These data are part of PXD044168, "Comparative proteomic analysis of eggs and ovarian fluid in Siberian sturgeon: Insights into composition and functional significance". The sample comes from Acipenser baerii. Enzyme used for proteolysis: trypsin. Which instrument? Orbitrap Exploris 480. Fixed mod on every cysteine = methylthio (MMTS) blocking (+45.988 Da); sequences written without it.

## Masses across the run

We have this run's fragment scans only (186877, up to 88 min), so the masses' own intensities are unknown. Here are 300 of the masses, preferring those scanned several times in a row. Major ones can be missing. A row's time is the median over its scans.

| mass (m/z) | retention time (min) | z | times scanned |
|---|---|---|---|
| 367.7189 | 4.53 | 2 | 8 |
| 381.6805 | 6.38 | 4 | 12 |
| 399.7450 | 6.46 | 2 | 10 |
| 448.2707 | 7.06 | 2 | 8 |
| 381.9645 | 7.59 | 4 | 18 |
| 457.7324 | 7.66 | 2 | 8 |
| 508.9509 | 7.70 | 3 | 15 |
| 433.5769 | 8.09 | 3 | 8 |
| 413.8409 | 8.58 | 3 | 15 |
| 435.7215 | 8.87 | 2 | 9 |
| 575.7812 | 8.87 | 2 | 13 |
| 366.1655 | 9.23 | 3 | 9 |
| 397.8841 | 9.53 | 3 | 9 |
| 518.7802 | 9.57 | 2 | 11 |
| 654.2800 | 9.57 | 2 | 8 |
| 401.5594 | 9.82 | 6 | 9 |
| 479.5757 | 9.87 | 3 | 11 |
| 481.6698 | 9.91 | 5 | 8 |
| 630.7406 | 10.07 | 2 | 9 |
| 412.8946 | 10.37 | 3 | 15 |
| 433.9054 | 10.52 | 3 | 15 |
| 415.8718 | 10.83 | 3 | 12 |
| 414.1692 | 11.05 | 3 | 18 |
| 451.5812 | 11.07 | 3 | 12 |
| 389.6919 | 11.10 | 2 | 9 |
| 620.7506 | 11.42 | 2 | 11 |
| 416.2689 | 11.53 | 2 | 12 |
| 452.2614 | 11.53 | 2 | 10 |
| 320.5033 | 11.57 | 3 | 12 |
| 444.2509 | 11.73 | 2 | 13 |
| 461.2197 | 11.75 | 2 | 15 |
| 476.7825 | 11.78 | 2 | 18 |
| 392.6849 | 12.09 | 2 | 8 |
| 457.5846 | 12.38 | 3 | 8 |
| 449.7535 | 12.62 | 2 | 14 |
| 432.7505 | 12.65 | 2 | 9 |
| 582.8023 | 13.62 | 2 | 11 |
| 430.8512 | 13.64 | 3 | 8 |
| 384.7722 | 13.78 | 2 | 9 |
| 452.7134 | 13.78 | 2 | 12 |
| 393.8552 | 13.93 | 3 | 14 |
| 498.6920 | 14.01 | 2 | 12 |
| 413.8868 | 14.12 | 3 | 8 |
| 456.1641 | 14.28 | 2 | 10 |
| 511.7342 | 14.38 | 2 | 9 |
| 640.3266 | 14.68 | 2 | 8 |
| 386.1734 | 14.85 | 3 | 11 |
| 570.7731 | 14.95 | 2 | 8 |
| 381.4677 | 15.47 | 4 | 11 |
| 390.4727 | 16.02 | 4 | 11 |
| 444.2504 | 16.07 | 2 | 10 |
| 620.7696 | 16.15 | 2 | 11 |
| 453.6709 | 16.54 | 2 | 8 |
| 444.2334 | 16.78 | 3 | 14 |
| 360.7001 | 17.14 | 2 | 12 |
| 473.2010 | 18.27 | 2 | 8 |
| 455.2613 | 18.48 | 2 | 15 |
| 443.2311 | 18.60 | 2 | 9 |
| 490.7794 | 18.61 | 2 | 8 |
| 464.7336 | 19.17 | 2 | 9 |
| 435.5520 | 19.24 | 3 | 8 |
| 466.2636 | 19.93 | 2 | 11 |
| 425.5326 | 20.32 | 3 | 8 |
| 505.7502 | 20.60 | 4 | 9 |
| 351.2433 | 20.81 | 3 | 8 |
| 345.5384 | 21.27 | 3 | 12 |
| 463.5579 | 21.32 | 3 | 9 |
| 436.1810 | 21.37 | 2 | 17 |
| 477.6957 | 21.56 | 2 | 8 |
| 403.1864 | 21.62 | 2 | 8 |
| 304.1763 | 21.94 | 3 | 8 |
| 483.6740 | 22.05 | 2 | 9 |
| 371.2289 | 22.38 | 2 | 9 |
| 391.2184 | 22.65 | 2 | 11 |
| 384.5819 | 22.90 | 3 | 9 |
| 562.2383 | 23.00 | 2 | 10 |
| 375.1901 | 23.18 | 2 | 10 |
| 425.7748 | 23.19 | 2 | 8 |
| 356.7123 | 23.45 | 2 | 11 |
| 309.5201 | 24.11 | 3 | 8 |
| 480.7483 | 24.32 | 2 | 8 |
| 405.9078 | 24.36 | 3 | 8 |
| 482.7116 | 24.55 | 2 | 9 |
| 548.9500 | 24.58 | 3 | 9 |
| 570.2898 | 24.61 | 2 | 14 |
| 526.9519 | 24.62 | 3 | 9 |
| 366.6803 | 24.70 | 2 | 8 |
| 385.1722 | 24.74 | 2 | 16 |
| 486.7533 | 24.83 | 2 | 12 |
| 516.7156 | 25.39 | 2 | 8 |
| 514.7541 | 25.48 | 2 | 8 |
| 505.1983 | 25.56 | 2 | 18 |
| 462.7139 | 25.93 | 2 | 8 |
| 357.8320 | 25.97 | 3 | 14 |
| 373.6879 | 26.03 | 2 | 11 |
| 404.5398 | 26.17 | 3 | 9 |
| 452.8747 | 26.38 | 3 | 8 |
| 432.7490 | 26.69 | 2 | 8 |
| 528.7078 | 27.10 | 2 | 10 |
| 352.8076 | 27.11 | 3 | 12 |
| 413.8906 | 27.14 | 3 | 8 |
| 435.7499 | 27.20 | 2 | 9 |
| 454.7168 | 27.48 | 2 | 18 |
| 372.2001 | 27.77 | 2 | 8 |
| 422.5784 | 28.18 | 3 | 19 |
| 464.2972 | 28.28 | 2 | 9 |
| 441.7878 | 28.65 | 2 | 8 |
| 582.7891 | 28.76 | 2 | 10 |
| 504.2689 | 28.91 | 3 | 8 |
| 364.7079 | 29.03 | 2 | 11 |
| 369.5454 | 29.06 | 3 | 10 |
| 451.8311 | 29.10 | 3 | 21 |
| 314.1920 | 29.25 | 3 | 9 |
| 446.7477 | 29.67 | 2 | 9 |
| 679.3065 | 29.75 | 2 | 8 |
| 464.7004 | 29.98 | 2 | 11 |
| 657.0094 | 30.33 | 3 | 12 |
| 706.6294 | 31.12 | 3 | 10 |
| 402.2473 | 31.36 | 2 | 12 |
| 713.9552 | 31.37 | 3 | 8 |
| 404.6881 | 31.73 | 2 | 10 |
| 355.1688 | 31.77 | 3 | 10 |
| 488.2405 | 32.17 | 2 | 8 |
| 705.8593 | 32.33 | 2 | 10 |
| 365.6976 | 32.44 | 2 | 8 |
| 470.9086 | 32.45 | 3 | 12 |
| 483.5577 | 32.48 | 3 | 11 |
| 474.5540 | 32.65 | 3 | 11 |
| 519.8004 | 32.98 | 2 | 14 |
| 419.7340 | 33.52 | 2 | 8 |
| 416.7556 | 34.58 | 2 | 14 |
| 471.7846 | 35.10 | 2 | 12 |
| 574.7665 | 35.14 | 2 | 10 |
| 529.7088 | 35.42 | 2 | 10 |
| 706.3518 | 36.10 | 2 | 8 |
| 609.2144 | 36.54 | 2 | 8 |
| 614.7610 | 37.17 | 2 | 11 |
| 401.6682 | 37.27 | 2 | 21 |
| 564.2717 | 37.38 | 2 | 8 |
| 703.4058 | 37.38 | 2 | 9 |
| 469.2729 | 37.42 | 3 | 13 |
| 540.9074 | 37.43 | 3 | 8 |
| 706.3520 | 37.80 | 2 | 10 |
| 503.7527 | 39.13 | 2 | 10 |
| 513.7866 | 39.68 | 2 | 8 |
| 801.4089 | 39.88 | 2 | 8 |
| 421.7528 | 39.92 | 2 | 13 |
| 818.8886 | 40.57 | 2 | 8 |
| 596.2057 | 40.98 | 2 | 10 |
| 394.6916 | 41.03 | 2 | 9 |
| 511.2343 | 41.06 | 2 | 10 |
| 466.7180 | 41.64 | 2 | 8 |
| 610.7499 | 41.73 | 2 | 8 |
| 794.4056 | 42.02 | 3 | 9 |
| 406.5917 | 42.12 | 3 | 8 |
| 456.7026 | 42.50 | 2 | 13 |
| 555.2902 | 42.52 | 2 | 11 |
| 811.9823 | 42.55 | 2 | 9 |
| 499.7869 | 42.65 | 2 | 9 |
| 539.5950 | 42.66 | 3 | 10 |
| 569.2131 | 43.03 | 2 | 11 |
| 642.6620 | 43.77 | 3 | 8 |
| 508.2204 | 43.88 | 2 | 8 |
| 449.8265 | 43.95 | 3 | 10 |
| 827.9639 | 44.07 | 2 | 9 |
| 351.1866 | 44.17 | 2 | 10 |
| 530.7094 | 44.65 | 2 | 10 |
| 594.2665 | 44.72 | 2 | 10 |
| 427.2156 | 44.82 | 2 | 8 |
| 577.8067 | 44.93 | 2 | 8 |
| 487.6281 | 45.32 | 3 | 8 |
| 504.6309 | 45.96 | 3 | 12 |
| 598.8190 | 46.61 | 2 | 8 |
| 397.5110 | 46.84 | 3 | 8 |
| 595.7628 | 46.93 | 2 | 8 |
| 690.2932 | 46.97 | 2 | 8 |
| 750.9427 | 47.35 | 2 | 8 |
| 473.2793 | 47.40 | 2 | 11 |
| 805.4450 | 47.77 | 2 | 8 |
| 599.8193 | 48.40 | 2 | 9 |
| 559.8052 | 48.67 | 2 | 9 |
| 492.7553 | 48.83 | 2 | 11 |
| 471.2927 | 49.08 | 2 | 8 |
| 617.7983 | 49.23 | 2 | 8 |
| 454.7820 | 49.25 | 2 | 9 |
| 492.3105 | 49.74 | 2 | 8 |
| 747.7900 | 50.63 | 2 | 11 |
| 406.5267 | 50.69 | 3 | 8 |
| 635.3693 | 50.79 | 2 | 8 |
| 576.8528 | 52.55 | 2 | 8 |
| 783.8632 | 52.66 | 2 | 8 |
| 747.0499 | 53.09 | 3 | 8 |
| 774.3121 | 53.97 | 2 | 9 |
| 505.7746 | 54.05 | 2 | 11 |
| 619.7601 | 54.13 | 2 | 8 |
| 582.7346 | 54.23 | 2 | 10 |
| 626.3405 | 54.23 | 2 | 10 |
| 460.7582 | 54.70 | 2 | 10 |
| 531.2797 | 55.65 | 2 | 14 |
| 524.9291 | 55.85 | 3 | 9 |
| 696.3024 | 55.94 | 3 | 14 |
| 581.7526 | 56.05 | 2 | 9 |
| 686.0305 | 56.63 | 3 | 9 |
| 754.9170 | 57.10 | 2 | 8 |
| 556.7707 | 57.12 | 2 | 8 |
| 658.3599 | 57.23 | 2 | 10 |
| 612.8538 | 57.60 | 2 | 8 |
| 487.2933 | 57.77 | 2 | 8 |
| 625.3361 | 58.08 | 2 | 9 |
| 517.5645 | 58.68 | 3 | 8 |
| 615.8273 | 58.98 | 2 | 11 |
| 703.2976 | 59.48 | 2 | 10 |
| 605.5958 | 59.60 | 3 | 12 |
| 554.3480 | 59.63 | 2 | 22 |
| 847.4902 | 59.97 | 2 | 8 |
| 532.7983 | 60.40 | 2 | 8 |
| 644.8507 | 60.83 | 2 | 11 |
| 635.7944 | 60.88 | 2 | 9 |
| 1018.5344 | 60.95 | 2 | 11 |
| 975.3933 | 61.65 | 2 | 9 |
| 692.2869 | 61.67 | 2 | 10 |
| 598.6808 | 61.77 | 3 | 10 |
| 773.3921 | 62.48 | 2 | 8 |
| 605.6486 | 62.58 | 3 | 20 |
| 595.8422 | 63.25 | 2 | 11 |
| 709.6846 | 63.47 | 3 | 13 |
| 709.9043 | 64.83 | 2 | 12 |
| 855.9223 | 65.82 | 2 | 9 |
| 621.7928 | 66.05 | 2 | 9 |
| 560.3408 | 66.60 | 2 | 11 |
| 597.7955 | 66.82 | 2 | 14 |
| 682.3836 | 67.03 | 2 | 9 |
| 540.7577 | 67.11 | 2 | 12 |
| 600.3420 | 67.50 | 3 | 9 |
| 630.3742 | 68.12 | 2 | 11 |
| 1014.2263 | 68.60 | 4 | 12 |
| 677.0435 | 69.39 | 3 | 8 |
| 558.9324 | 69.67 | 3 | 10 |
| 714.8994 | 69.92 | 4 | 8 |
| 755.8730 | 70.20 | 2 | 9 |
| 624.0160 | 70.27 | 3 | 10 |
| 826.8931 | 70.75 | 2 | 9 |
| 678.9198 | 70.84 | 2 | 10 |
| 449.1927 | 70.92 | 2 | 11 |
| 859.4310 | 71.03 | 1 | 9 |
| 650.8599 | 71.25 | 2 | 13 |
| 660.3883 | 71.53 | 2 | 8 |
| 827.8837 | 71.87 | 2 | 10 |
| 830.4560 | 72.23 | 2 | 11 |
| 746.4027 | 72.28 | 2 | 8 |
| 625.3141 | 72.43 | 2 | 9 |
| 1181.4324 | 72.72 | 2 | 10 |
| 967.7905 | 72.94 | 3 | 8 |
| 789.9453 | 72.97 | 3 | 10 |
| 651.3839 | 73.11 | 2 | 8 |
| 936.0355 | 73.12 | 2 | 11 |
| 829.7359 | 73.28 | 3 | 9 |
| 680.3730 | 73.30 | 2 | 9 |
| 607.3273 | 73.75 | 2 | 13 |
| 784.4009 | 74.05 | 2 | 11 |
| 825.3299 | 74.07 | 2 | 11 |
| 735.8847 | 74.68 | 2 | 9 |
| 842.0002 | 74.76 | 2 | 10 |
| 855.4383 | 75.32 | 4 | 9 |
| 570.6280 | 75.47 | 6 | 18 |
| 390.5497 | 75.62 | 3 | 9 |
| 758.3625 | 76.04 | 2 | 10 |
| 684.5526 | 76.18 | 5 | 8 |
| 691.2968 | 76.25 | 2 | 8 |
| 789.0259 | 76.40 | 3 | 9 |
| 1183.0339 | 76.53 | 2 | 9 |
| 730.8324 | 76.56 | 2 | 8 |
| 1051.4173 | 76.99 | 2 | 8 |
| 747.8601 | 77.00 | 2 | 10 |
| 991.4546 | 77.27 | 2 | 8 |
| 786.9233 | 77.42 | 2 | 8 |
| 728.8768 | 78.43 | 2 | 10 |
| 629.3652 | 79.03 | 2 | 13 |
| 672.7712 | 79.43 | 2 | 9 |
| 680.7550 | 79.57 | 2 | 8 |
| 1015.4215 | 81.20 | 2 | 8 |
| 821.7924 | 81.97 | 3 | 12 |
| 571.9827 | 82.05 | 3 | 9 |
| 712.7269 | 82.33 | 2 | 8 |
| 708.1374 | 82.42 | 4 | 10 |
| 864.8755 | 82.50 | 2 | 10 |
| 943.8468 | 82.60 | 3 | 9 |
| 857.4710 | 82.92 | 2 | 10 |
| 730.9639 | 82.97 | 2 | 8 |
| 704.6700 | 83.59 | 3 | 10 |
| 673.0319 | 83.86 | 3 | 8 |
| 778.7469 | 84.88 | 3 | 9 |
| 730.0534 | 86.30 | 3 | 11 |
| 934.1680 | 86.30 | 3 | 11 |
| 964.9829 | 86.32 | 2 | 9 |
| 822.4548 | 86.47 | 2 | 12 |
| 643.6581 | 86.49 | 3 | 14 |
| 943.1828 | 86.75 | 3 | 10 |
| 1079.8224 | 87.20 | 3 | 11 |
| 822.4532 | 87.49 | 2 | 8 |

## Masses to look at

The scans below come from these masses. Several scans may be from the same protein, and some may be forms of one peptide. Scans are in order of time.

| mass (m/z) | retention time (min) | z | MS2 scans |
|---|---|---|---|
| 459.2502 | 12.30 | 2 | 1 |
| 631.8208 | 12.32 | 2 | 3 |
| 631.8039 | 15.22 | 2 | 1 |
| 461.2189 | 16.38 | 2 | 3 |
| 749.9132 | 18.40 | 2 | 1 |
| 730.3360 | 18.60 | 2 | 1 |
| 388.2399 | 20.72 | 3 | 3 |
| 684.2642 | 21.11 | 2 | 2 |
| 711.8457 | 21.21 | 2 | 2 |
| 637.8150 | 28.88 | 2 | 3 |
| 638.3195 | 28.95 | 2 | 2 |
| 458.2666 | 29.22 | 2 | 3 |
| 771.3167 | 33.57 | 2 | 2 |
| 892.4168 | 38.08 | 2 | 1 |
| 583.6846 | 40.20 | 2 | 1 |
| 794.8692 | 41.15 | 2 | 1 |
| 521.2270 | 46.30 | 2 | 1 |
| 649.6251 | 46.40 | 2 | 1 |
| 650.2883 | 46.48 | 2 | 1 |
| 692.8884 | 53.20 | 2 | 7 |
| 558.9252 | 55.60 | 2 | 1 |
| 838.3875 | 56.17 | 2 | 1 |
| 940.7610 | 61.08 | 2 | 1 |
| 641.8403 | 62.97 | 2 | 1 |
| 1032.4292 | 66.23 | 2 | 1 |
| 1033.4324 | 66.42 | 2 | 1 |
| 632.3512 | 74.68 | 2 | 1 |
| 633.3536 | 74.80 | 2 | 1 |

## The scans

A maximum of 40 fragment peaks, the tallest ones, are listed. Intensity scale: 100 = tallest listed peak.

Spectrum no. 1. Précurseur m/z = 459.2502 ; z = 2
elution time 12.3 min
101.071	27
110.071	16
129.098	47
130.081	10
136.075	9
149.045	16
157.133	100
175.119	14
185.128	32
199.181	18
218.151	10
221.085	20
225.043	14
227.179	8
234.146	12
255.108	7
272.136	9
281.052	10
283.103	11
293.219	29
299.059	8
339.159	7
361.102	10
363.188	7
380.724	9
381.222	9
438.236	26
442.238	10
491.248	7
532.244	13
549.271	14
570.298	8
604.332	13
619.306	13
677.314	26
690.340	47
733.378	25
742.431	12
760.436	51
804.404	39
Fragment annotation: y2 +SK at 234.146, y3 +E at 363.188, y4 +Q at 491.248, y5 +L at 604.332, y6 +E at 733.378, y7 +A at 804.404, b2 +LA at 185.128, a2 at 157.133, Q immonium at 101.071
Leading candidate: LAELQESK (firm, 99%)
Source protein: Glucosidase 2 subunit beta (PRKCSH, A0AAD8CLY4, Acipenser oxyrinchus)

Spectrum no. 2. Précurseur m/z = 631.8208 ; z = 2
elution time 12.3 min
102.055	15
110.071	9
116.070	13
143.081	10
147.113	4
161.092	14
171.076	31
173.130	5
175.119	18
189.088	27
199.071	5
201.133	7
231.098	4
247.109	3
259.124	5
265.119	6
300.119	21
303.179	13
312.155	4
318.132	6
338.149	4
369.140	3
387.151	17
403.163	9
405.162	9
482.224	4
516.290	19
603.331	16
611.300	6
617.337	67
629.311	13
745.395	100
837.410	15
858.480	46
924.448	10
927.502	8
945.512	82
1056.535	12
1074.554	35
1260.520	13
Fragment annotation: y1 +R at 175.119, y2 +Q at 303.179, y4 +NV at 516.290, y5 +T at 617.337, y6 +Q at 745.395, y7 +L at 858.480, y8 +S at 945.512, y9 +E at 1074.554, b2 +ST at 189.088, b3 +E at 318.132, b4 +S at 405.162, y8-H2O at 927.502, y9-H2O at 1056.535, b2-H2O at 171.076, b3-H2O at 300.119, b4-H2O at 387.151, a2 at 161.092, int TE at 231.098, E immonium at 102.055
Leading candidate: STESLQTNVQR (firm, 99%)
Source protein: a variant or close relative of Large ribosomal subunit protein eL13 (EOD39_4847, A0A444UGJ4, Acipenser ruthenus)

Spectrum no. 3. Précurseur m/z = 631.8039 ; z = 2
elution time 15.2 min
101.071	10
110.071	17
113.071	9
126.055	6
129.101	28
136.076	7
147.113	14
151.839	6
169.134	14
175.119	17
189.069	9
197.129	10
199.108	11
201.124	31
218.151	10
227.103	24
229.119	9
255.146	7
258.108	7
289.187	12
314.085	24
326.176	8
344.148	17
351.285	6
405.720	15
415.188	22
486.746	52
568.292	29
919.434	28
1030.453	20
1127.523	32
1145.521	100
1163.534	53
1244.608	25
Fragment annotation: none made
Leading candidate: unassigned

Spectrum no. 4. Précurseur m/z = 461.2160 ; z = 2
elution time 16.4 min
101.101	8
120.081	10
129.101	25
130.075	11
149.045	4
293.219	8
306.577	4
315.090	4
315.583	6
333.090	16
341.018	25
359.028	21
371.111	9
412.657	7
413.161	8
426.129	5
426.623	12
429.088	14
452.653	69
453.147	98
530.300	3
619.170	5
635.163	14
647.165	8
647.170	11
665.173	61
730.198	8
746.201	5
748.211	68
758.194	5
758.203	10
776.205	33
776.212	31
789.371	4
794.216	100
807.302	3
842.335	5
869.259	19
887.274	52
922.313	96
Fragment annotation: none made
Leading candidate: not identified

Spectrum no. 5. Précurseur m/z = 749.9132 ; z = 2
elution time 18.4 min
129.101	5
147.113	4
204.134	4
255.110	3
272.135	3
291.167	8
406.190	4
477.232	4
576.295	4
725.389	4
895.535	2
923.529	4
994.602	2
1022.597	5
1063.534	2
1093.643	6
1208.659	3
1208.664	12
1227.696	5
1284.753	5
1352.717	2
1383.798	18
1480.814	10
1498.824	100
Fragment annotation: y1 +K at 147.113, y2 +G at 204.134, y3 +S at 291.167, y4 +D at 406.190, y5 +A at 477.232, y6 +V at 576.295, y12 at 1227.696, y13 +R at 1383.798, b2 +DR at 272.135, b6 at 725.389, b8 +VV at 923.529, b9 +V at 1022.597, b10 +A at 1093.643, b11 +D at 1208.664, b13 +SG at 1352.717, y1-H2O at 129.101, b2-NH3 at 255.110, a8 at 895.535, a9 at 994.602, precursor at 1498.824
Leading candidate: DRPLKDVVVADSGK (firm, 99%)
Source protein: Peptidyl-prolyl cis-trans isomerase (EOD39_20079, A0A444UWG8, Acipenser ruthenus)

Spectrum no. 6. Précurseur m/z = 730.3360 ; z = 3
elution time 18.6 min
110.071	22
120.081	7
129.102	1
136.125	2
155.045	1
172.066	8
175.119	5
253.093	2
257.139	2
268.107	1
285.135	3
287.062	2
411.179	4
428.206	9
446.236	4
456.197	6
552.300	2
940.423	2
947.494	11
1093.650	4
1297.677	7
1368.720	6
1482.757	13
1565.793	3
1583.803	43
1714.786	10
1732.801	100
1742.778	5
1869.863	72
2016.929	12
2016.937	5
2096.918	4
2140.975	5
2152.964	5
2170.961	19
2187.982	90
Fragment annotation: y1 +R at 175.119, y4 +PSS at 446.236, y8 at 947.494, y9²⁺ +R at 552.300, y11 +GH at 1297.677, y12 +A at 1368.720, y13 +N at 1482.757, y14 +T at 1583.803, y15 +C at 1732.801, y16 +H at 1869.863, y17 +F at 2016.929, b4 at 456.197, b15 at 1742.778, y14-H2O at 1565.793, y15-H2O at 1714.786, b2-NH3 at 155.045, a4 at 428.206, precursor at 2187.982, int FH-CO at 257.139, int FH at 285.135, int HC at 287.062, H immonium at 110.071, F immonium at 120.081
Leading candidate: GNFHCTNAGHRPQYIPSSR at M+1 (firm, 99%)
Source protein: Glucosidase 2 subunit beta (PRKCSH, A0AAD8CLY4, Acipenser oxyrinchus)

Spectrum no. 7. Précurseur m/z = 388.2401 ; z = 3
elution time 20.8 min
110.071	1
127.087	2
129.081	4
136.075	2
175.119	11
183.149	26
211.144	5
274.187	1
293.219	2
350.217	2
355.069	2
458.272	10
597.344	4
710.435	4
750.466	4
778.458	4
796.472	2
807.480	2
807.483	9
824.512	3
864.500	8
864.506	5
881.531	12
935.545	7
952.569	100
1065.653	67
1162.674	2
Fragment annotation: y1 +R at 175.119, y2 +V at 274.187, y4 +PS at 458.272, y7 +PLR at 824.512, y8 +G at 881.531, y9 +A at 952.569, y10 +I at 1065.653, b2 +PI at 211.144, y2-NH3²⁺ at 129.081, y5-NH3 at 597.344, y6-NH3 at 710.435, y7-NH3 at 807.483, y8-NH3 at 864.506, y9-NH3 at 935.545, a2 at 183.149
Leading candidate: PIAGPLRPSVR (firm, 99%)
Source protein: Large ribosomal subunit protein eL13 (EOD39_4847, A0A444UGJ4, Acipenser ruthenus)

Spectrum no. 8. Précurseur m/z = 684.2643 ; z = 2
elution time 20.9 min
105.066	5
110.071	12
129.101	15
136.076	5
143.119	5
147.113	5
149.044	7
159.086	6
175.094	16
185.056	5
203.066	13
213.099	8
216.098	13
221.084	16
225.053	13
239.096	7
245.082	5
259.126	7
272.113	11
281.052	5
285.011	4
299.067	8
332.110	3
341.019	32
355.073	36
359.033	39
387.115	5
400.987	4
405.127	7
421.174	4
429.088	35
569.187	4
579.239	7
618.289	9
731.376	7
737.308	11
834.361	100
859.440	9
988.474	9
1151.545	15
Fragment annotation: y3 +CPR at 421.174, y5 +SA at 579.239, y7 +GT at 737.308, y8 +P at 834.361, b2 +DS at 203.066, b4 +SD at 405.127, b2-H2O at 185.056, b4-H2O at 387.115, int SDE at 332.110
Leading candidate: DSSDEPGTSACPR (firm, 99%)
Source protein: Glucosidase 2 subunit beta (PRKCSH, A0AAD8CLY4, Acipenser oxyrinchus)

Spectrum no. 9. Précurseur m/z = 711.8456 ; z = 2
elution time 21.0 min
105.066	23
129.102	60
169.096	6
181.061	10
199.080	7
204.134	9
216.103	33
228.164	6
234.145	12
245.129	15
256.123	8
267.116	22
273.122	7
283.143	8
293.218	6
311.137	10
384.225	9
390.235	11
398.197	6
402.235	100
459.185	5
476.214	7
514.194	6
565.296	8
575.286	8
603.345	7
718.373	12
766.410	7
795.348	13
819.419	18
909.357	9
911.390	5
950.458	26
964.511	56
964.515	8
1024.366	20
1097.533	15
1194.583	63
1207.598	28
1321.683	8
Fragment annotation: y2 +GK at 204.134, y4 +SV at 390.235, y6 +NV at 603.345, y7 +Y at 766.410, y9 +PT at 964.511, y12 +GGE at 1207.598, b3 +SQG at 273.122, b5 +GE at 459.185, y1-H2O at 129.102, int PTYN at 476.214, int PTYNV at 575.286
Leading candidate: SQGGEPTYNVSVGK (firm, 99%)
Source protein: Profilin (EOD39_2289, A0A444U2T6, Acipenser ruthenus)

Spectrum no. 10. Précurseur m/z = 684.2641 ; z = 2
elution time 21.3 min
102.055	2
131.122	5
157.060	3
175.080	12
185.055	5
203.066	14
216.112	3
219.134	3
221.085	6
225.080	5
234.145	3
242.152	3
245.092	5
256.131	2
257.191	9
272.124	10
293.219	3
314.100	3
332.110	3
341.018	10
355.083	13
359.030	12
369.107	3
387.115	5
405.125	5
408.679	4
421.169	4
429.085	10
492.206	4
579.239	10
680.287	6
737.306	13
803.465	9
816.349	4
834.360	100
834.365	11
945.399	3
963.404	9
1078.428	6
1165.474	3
The same precursor as scan 8 and at about the same time. Shared peaks include that scan's b2, b4, y3, y5, y7 and y8.
Fragment annotation: y3 +CPR at 421.169, y4 +A at 492.206, y5 +S at 579.239, y6 +T at 680.287, y7 +G at 737.306, y8 +P at 834.360, y9 +E at 963.404, y10 +D at 1078.428, b2 +DS at 203.066, b4 +SD at 405.125, y8-H2O at 816.349, y8-H2O²⁺ at 408.679, y9-H2O at 945.399, b2-H2O at 185.055, b4-H2O at 387.115, int PGT at 256.131, int SDE-H2O at 314.100, int SDE at 332.110, E immonium at 102.055
Leading candidate: DSSDEPGTSACPR (firm, 99%)
Source protein: Glucosidase 2 subunit beta (PRKCSH, A0AAD8CLY4, Acipenser oxyrinchus)

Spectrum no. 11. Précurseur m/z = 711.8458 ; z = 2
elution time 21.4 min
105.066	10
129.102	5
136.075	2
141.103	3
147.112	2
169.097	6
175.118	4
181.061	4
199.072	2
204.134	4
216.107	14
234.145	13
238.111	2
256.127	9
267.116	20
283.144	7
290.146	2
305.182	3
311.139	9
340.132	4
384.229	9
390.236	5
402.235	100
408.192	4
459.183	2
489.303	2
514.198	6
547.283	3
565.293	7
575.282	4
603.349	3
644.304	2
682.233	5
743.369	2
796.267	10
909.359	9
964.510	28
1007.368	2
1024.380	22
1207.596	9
The same precursor as scan 9 and at about the same time. Recurring here: scan 9's b5, y2, y4, y6, y9 and y12.
Fragment annotation: y1 +K at 147.112, y2 +G at 204.134, y4 +SV at 390.236, y5 +V at 489.303, y6 +N at 603.349, y9 +PTY at 964.510, y10²⁺ +E at 547.283, y12 +GG at 1207.596, b5 at 459.183, y1-H2O at 129.102, b2-NH3 at 199.072, Y immonium at 136.075
Leading candidate: SQGGEPTYNVSVGK (firm, 99%)
Source protein: Profilin (EOD39_2289, A0A444U2T6, Acipenser ruthenus)

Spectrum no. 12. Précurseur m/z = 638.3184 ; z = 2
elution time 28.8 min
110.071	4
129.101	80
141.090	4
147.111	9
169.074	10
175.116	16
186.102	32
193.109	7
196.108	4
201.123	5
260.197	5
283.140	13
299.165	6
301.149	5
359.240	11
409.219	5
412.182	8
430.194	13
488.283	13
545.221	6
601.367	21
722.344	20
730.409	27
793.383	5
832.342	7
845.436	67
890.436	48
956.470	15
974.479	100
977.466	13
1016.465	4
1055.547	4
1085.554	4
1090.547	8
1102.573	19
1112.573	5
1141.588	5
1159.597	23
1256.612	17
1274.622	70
Fragment annotation: y1 +R at 175.116, y3 +AL at 359.240, y4 +E at 488.283, y5 +L at 601.367, y6 +E at 730.409, y7 +D at 845.436, y8 +E at 974.479, y9 +K at 1102.573, y10 +G at 1159.597, b3 +DGK at 301.149, b4 +E at 430.194, b5 +D at 545.221, y8-H2O at 956.470, y9-NH3 at 1085.554, y10-H2O at 1141.588, b3-H2O at 283.140, b4-H2O at 412.182, precursor at 1274.622
Leading candidate: DGKEDELEALR at M+1 (firm, 99%)
Source protein: Glucosidase 2 subunit beta (PRKCSH, A0AAD8CLY4, Acipenser oxyrinchus)

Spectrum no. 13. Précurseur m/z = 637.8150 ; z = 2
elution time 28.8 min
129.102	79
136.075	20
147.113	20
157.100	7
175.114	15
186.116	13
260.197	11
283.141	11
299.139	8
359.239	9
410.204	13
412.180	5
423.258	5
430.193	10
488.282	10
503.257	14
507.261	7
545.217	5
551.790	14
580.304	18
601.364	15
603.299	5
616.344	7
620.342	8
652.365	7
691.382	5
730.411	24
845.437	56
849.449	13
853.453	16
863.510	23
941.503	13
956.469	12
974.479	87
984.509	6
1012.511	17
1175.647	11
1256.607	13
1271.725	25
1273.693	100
Fragment annotation: y3 +ALR at 359.239, y4 +E at 488.282, y5 +L at 601.364, y6 +E at 730.411, y7 +D at 845.437, y8 +E at 974.479, y9²⁺ +K at 551.790, y10²⁺ +G at 580.304, b4 at 430.193, b5 +D at 545.217, y8-H2O at 956.469, b3-H2O at 283.141, b4-H2O at 412.180
Leading candidate: DGKEDELEALR (firm, 99%)
Source protein: Glucosidase 2 subunit beta (PRKCSH, A0AAD8CLY4, Acipenser oxyrinchus)

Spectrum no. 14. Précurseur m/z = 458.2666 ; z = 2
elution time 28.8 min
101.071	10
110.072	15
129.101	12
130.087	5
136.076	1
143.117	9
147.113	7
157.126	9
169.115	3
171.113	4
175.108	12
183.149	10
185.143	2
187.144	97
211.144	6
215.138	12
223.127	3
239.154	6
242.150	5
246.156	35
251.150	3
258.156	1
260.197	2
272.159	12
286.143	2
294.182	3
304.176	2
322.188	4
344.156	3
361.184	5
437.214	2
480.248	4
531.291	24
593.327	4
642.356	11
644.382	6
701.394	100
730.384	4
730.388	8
Fragment annotation: y2 +AR at 246.156, y3 +D at 361.184, y5 +AV at 531.291, y6 +I at 644.382, y7 +G at 701.394, b2 +TI at 215.138, b3 +G at 272.159, y3-NH3 at 344.156, a2 at 187.144, int IG-CO at 143.117, int IG at 171.113, int GIA at 242.150, int AVD at 286.143
Leading candidate: TIGIAVDAR (firm, 98%)
Source protein: Large ribosomal subunit protein eL13 (EOD39_4847, A0A444UGJ4, Acipenser ruthenus)

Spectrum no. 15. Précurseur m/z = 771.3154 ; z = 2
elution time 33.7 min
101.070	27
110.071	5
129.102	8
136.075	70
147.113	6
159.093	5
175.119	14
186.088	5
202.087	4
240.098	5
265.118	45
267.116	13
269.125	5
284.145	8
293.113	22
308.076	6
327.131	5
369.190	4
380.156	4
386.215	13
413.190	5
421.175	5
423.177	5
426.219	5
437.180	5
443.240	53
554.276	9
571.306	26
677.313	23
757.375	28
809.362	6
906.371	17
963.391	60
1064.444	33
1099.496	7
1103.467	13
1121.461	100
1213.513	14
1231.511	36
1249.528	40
Fragment annotation: y1 +R at 175.119, y3 +PN at 386.215, y4 +G at 443.240, y5 +Q at 571.306, y6 +W at 757.375, y7 +C at 906.371, y8 +G at 963.391, y9 +T at 1064.444, y10 +G at 1121.461, y11 +Q at 1249.528, b2 +YE at 293.113, b3 +Q at 421.175, y3-NH3 at 369.190, y5-NH3 at 554.276, y10-H2O at 1103.467, y11-H2O at 1231.511, a2 at 265.118, int QG at 186.088, int GPN at 269.125, Q immonium at 101.070, Y immonium at 136.075, W immonium at 159.093
Leading candidate: YEQGTGCWQGPNR (firm, 99%)
Source protein: Glucosidase 2 subunit beta (PRKCSH, A0AAD8CLY4, Acipenser oxyrinchus)

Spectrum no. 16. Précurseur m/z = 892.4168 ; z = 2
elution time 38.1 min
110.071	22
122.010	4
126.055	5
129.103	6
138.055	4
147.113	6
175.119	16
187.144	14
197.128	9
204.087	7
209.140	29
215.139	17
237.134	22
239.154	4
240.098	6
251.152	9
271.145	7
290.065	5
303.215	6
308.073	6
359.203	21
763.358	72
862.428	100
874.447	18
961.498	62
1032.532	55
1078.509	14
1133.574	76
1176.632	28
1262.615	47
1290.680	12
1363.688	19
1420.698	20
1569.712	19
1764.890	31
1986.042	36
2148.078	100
Fragment annotation: y1 +R at 175.119, y3 +PS at 359.203, y7 at 763.358, y8 +V at 862.428, y9 +V at 961.498, y10 +A at 1032.532, y11 +T at 1133.574, y12 +E at 1262.615, y13 +T at 1363.688, y14 +G at 1420.698, y15 +C at 1569.712, b2 +LT at 215.139, b2-H2O at 197.128, a2 at 187.144, int TCG-H2O at 290.065, int TCG at 308.073
Leading candidate: LTCGTETAVVSTSEPSR (firm, 99%)
Source protein: Glucosidase 2 subunit beta (PRKCSH, A0AAD8CLY4, Acipenser oxyrinchus)

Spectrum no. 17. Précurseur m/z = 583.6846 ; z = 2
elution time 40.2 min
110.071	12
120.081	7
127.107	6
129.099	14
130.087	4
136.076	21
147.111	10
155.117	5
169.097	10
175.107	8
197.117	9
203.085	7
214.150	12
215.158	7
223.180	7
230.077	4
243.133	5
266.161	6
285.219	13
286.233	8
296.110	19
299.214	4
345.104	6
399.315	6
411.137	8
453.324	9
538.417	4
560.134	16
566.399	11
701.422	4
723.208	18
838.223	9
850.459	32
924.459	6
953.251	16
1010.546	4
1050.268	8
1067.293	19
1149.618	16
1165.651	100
Fragment annotation: y1 +K at 147.111, y2 +C at 296.110, y3 +D at 411.137, y4 +C at 560.134, y6 +DY at 838.223, y7 +D at 953.251, y8 +N at 1067.293, y1-NH3 at 130.087, y8-NH3 at 1050.268, int NDD at 345.104, Y immonium at 136.076
Leading candidate: VNDDYCDCK (firm, 99%)
Source protein: Glucosidase 2 subunit beta (PRKCSH, A0AAD8CLY4, Acipenser oxyrinchus)

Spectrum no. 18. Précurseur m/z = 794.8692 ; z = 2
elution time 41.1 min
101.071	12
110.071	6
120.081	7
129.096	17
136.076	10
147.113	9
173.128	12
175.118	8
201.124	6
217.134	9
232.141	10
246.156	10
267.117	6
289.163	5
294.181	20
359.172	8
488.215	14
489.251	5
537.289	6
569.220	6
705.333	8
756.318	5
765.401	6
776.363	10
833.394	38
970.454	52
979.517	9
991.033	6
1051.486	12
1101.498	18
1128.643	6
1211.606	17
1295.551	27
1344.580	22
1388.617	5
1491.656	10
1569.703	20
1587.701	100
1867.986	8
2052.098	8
Fragment annotation: y1 +K at 147.113, y2 +F at 294.181, y11 at 1388.617, b2 +SI at 201.124, b9 at 1051.486, b11 +EN[+0.9840] at 1295.551, a2 at 173.128, F immonium at 120.081, Y immonium at 136.076
Leading candidate: SIYGDRFPDEN[+0.9840]FK (tentative, 60%)
Source protein: Peptidyl-prolyl cis-trans isomerase (EOD39_20079, A0A444UWG8, Acipenser ruthenus), if the peptide is right

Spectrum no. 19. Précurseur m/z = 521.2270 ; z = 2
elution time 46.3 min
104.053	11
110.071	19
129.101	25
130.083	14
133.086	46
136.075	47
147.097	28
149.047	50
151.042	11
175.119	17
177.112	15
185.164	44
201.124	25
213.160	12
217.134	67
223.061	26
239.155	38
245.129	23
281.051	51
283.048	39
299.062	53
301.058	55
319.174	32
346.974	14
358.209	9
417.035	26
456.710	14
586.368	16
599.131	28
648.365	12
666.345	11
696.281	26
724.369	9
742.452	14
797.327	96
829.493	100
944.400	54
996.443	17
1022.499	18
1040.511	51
Fragment annotation: y1 +R at 175.119, y3 +GS at 319.174, y6 +CLD at 696.281, y7 +T at 797.327, y8 +F at 944.400, b2 +PF at 245.129, a2 at 217.134
Leading candidate: PFTCLDGSR (firm, 99%)
Source protein: Glucosidase 2 subunit beta (PRKCSH, A0AAD8CLY4, Acipenser oxyrinchus)

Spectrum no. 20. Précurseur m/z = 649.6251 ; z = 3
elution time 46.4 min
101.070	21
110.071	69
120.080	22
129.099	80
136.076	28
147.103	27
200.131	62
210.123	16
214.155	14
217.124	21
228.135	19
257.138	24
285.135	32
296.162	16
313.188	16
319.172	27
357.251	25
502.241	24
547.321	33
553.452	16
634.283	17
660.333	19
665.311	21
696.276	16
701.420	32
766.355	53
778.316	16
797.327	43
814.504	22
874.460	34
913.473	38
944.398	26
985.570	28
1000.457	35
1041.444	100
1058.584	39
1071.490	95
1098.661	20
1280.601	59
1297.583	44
Relative to scan 19, the neutral mass is about 905.41 Da heavier. Shared peaks include that scan's y3, y6, y7 and y8.
Fragment annotation: y3 +GSR at 319.172, y6 +CLD at 696.276, y7 +T at 797.327, y8 +F at 944.398, y9 +P at 1041.444, b2 +HF at 285.135, b6 at 778.316, b8²⁺ +KP at 502.241, a2 at 257.138, int SKP at 313.188, Q immonium at 101.070, H immonium at 110.071, F immonium at 120.080, Y immonium at 136.076
Leading candidate: HFYDQSKPFTCLDGSR (good, 90%)
Source protein: Glucosidase 2 subunit beta (PRKCSH, A0AAD8CLY4, Acipenser oxyrinchus)

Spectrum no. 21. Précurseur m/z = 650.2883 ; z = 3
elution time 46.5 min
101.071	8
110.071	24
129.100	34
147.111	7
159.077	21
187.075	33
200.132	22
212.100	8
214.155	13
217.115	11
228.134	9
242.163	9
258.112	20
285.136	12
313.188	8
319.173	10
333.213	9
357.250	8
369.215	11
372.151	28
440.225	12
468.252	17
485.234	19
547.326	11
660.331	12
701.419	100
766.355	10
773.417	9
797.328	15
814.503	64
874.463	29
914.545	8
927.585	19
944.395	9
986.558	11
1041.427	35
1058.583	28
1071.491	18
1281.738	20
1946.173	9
Fragment annotation: y3 +GSR at 319.173, y7 at 797.328, y8 +F at 944.395, b2 +HF at 285.136, Q immonium at 101.071, H immonium at 110.071
Leading candidate: HFYDQSKPFTCLDGSR at M+2 (fair, 75%)
Source protein: Glucosidase 2 subunit beta (PRKCSH, A0AAD8CLY4, Acipenser oxyrinchus), if the peptide is right

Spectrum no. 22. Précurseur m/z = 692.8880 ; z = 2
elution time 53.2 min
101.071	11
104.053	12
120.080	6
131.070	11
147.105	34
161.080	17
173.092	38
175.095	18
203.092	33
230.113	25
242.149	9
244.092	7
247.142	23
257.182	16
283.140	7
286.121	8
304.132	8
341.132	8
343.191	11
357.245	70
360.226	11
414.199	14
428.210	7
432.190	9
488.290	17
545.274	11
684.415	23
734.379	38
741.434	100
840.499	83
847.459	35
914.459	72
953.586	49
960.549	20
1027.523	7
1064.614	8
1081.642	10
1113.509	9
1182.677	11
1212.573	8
Fragment annotation: y3 +PIK at 357.245, y4 +M at 488.290, y6 +PV at 684.415, y7 +G at 741.434, y8 +V at 840.499, y9 +L at 953.586, y10 +Q at 1081.642, y11 +T at 1182.677, b3 +MAT at 304.132, b4 +Q at 432.190, b5 +L at 545.274, y10-NH3 at 1064.614, b3-H2O at 286.121, int AT at 173.092, int TQ at 230.113, int QL at 242.149, Q immonium at 101.071, M immonium at 104.053
Leading candidate: MATQLVGPVMPIK (firm, 99%)
Source protein: Large ribosomal subunit protein eL13 (EOD39_4847, A0A444UGJ4, Acipenser ruthenus)

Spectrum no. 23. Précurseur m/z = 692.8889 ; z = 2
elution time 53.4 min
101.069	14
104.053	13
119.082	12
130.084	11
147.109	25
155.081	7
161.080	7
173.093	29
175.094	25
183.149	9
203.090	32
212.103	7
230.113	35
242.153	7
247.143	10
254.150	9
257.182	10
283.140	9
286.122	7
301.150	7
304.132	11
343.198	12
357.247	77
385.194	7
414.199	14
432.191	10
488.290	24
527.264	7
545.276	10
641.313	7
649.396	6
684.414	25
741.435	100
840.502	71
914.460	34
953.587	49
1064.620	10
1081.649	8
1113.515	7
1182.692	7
The same precursor as scan 22 and at about the same time. The peaks in common include scan 22's y3, y4, y6, y7, y8, y9, y10 and y11.
Fragment annotation: y3 +PIK at 357.247, y4 +M at 488.290, y6 +PV at 684.414, y7 +G at 741.435, y8 +V at 840.502, y9 +L at 953.587, y10 +Q at 1081.649, y11 +T at 1182.692, b3 +MAT at 304.132, b4 +Q at 432.191, b5 +L at 545.276, y1-NH3 at 130.084, y10-NH3 at 1064.620, b3-H2O at 286.122, b5-H2O at 527.264, int GP at 155.081, int AT at 173.093, int TQ-H2O at 212.103, int TQ at 230.113, int VGP at 254.150, int ATQ-H2O at 283.140, int ATQ at 301.150, int TQL at 343.198, int GPVM at 385.194, M immonium at 104.053
Leading candidate: MATQLVGPVMPIK (firm, 99%)
Source protein: Large ribosomal subunit protein eL13 (EOD39_4847, A0A444UGJ4, Acipenser ruthenus)

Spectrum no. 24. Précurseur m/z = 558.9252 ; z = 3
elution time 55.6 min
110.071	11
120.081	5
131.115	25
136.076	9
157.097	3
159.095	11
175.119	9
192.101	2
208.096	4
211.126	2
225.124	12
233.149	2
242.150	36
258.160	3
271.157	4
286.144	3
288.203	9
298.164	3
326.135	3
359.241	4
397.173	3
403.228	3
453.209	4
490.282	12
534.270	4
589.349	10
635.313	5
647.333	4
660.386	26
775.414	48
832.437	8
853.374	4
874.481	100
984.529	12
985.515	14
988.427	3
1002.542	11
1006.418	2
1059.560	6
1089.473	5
Fragment annotation: y1 +R at 175.119, y2 +I at 288.203, y3 +D at 403.228, y4 +M at 534.270, y5 +T at 635.313, b4 at 453.209, b8 at 853.374, H immonium at 110.071
Leading candidate: DSLHVEGDWTMDIR at M+1 (good, 90%)
Source protein: Profilin (EOD39_2289, A0A444U2T6, Acipenser ruthenus)

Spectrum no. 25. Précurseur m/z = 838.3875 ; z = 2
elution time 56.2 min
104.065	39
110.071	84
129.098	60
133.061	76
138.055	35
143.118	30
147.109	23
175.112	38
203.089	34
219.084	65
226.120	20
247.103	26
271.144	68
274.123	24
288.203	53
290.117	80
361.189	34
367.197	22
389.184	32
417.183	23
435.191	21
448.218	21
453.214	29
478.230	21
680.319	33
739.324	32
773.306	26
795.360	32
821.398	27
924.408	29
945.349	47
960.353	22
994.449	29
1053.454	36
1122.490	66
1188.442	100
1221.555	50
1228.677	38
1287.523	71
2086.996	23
Fragment annotation: y2 +IR at 288.203, y6 at 821.398, y9 +EGD at 1122.490, y10 +V at 1221.555, b4 at 453.214, H immonium at 110.071
Leading candidate: DSLHVEGDWTMDIR at M+2 (fair, 80%)
Source protein: Profilin (EOD39_2289, A0A444U2T6, Acipenser ruthenus), if the peptide is right

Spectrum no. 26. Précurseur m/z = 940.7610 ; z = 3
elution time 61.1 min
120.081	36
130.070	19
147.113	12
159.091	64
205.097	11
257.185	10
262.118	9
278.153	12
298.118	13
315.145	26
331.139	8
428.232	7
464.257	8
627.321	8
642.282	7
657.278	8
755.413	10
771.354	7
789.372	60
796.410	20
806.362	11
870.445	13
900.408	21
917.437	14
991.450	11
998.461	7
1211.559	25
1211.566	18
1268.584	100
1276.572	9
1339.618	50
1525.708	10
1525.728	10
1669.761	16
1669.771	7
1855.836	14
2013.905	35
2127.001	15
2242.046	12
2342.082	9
Fragment annotation: y1 +K at 147.113, y2 +M at 278.153, y4 +SV at 464.257, y5 +Y at 627.321, y6 +K at 755.413, y7 +D at 870.445, y10 +PED at 1211.559, y11 +G at 1268.584, y12 +A at 1339.618, y13 +W at 1525.708, y15 +GS at 1669.761, y16 +W at 1855.836, y18 +GT at 2013.905, y19 +L at 2127.001, y21 +TN at 2342.082, b2 +FG at 205.097, b3 +G at 262.118, b8 at 806.362, y18-H2O²⁺ at 998.461, b4-H2O at 331.139, b13-H2O at 1276.572, int WAG at 315.145, F immonium at 120.081, W immonium at 159.091
Leading candidate: FGGSETNLGTWGSWAGPEDDKYSVMK at M+1 (firm, 99%)
Source protein: Glucosidase 2 subunit beta (PRKCSH, A0AAD8CLY4, Acipenser oxyrinchus)

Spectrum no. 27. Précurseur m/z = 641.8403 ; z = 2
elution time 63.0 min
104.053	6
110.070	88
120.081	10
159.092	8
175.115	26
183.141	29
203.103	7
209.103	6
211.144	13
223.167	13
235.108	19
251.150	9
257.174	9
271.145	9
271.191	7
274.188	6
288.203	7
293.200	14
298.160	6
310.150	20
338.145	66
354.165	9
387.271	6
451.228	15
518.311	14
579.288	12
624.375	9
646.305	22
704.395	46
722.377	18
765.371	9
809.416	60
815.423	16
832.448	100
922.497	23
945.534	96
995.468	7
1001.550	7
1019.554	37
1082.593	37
Fragment annotation: y2 +IR at 288.203, y3 +V at 387.271, y4 +M at 518.311, y5 +W at 704.395, y6 +Q at 832.448, y7 +L at 945.534, y8 +H at 1082.593, b3 +[+42.0106]-SAH at 338.145, b4 +L at 451.228, b5 +Q at 579.288, b6 +W at 765.371, b8 +MV at 995.468, y6-NH3 at 815.423, a3 at 310.150, int AH at 209.103, int HL at 251.150, M immonium at 104.053, H immonium at 110.070, W immonium at 159.092
Leading candidate: [+42.0106]-SAHLQWMVIR (firm, 99%)
Source protein: Large ribosomal subunit protein eL28 (Rpl28, A0AAD8FQE0, Acipenser oxyrinchus)

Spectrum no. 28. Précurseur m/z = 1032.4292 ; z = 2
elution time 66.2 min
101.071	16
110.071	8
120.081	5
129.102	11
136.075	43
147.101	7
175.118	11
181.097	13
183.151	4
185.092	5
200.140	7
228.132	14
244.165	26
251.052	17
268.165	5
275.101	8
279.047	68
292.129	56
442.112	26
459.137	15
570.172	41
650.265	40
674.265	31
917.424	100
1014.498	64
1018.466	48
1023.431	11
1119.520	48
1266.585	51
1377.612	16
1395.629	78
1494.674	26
Fragment annotation: y2 +PK at 244.165, y5 +CQE at 650.265, y8 +PAV at 917.424, y9 +T at 1018.466, y10 +T at 1119.520, y11 +F at 1266.585, y12 +E at 1395.629, b2 +CE at 279.047, b3 +Y at 442.112, b4 +Q at 570.172, y1-H2O at 129.102, y12-H2O at 1377.612, a2 at 251.052, precursor-H2O²⁺ at 1023.431, int QV-CO at 200.140, int QV at 228.132, int PAV at 268.165, int YQ at 292.129, int PAVCQE at 674.265, Q immonium at 101.071, F immonium at 120.081, Y immonium at 136.075
Leading candidate: CEYQVEFTTPAVCQEPK (firm, 99%)
Source protein: Glucosidase 2 subunit beta (PRKCSH, A0AAD8CLY4, Acipenser oxyrinchus)

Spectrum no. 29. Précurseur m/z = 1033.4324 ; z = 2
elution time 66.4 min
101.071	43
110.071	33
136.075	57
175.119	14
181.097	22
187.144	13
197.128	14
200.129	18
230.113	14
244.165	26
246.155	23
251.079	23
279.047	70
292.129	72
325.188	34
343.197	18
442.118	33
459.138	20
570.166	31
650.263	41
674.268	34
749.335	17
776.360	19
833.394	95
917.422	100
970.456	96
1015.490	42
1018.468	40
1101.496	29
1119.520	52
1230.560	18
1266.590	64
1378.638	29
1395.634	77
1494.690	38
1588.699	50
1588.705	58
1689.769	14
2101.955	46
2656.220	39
Fragment annotation: y2 +PK at 244.165, y5 +CQE at 650.263, y6 +V at 749.335, y8 +PA at 917.422, y9 +T at 1018.468, y10 +T at 1119.520, y11 +F at 1266.590, y12 +E at 1395.634, y13 +V at 1494.690, b2 +CE at 279.047, b3 +Y at 442.118, b4 +Q at 570.166, y10-H2O at 1101.496, int YQ at 292.129, int PAVCQE at 674.268, Q immonium at 101.071, Y immonium at 136.075
Leading candidate: CEYQVEFTTPAVCQEPK at M+2 (firm, 99%)
Source protein: Glucosidase 2 subunit beta (PRKCSH, A0AAD8CLY4, Acipenser oxyrinchus)

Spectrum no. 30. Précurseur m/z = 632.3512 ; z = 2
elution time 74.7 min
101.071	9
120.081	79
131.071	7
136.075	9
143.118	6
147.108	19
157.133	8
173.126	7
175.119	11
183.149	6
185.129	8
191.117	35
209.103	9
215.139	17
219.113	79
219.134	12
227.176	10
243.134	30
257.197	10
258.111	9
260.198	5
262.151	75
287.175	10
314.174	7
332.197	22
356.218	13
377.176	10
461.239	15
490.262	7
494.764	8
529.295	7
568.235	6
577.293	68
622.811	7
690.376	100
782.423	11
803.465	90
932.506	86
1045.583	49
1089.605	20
Fragment annotation: y1 +R at 175.119, y2 +S at 262.151, y3 +D at 377.176, y4 +I at 490.262, y5 +S at 577.293, y6 +L at 690.376, y7 +L at 803.465, y8 +E at 932.506, y9 +L at 1045.583, b2 +FA at 219.113, b3 +L at 332.197, b4 +E at 461.239, a2 at 191.117, int AL-CO at 157.133, int AL at 185.129, int LE-CO at 215.139, int LL at 227.176, int LE at 243.134, int ALE at 314.174, int LEL at 356.218, F immonium at 120.081
Leading candidate: FALELLSIDSR (firm, 99%)
Source protein: Glycosylated lysosomal membrane protein (glmp, A0AAD8FRM9, Acipenser oxyrinchus)

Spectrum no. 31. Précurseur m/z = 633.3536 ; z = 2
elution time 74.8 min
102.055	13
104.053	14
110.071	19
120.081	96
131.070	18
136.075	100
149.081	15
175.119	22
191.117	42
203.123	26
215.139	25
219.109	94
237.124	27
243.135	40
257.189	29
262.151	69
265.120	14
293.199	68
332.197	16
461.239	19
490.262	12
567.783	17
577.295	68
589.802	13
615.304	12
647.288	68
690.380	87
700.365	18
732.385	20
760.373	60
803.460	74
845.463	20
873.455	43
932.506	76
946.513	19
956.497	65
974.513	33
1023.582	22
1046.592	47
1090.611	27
Fragment annotation: y1 +R at 175.119, y2 +S at 262.151, y4 +ID at 490.262, y5 +S at 577.295, y6 +L at 690.380, y7 +L at 803.460, y8 +E at 932.506, b3 +FAL at 332.197, b4 +E at 461.239, a2 at 191.117, int LE-CO at 215.139, int LE at 243.135, E immonium at 102.055, F immonium at 120.081
Leading candidate: FALELLSIDSR at M+2 (firm, 99%)
Source protein: Glycosylated lysosomal membrane protein (glmp, A0AAD8FRM9, Acipenser oxyrinchus)

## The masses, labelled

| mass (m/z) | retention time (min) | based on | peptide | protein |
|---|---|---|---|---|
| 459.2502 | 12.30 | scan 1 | LAELQESK | PRKCSH |
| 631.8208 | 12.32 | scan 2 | STESLQTNVQR | a variant or close relative of Large ribosomal subunit protein eL13 (A0A444UGJ4) |
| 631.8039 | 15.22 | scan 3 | unassigned | - |
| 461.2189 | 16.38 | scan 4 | unassigned | - |
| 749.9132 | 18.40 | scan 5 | DRPLKDVVVADSGK | Peptidyl-prolyl cis-trans isomerase (A0A444UWG8) |
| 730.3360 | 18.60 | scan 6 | GNFHCTNAGHRPQYIPSSR at M+1 | PRKCSH |
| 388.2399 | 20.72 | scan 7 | PIAGPLRPSVR | Large ribosomal subunit protein eL13 (A0A444UGJ4) |
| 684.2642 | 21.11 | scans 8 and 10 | DSSDEPGTSACPR | PRKCSH |
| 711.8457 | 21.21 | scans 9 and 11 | SQGGEPTYNVSVGK | Profilin (A0A444U2T6) |
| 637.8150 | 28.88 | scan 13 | DGKEDELEALR | PRKCSH |
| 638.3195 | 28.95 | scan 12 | DGKEDELEALR at M+1 | PRKCSH |
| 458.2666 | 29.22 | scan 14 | TIGIAVDAR | Large ribosomal subunit protein eL13 (A0A444UGJ4) |
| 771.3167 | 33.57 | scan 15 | YEQGTGCWQGPNR | PRKCSH |
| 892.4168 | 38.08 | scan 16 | LTCGTETAVVSTSEPSR | PRKCSH |
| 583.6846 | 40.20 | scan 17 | VNDDYCDCK | PRKCSH |
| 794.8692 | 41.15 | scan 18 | SIYGDRFPDEN[+0.9840]FK (uncertain) | Peptidyl-prolyl cis-trans isomerase (A0A444UWG8), if the peptide is right |
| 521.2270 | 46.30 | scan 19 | PFTCLDGSR | PRKCSH |
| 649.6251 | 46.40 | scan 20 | HFYDQSKPFTCLDGSR | PRKCSH |
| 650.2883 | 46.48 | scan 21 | HFYDQSKPFTCLDGSR at M+2 (uncertain) | PRKCSH, if the peptide is right |
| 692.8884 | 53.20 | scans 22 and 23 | MATQLVGPVMPIK | Large ribosomal subunit protein eL13 (A0A444UGJ4) |
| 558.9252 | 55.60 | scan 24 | DSLHVEGDWTMDIR at M+1 | Profilin (A0A444U2T6) |
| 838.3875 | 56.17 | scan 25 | DSLHVEGDWTMDIR at M+2 (uncertain) | Profilin (A0A444U2T6), if the peptide is right |
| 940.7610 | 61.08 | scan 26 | FGGSETNLGTWGSWAGPEDDKYSVMK at M+1 | PRKCSH |
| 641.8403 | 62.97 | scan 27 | [+42.0106]-SAHLQWMVIR | Rpl28 |
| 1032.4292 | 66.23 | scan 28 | CEYQVEFTTPAVCQEPK | PRKCSH |
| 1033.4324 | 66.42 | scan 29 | CEYQVEFTTPAVCQEPK at M+2 | PRKCSH |
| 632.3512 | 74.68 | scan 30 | FALELLSIDSR | glmp |
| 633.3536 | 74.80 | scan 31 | FALELLSIDSR at M+2 | glmp |

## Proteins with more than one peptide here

- Scans 1, 6, 8, 10, 12, 13, 15, 16, 17, 19, 20, 26, 28 and 29: 11 peptides of Glucosidase 2 subunit beta (PRKCSH, A0AAD8CLY4, Acipenser oxyrinchus). These scans cover residues 63-78, 85-125, 193-211, 463-501 and 507-540 of its 550 residues. Scan 21 may belong here too.
- Scans 2, 7, 14, 22 and 23: 4 peptides of Large ribosomal subunit protein eL13 (EOD39_4847, A0A444UGJ4, Acipenser ruthenus) or of its close relatives.
- Scans 9, 11 and 24: 2 peptides of Profilin (EOD39_2289, A0A444U2T6, Acipenser ruthenus). These scans cover residues 75-88 and 91-104 of its 139 residues. Scan 25 may belong here too.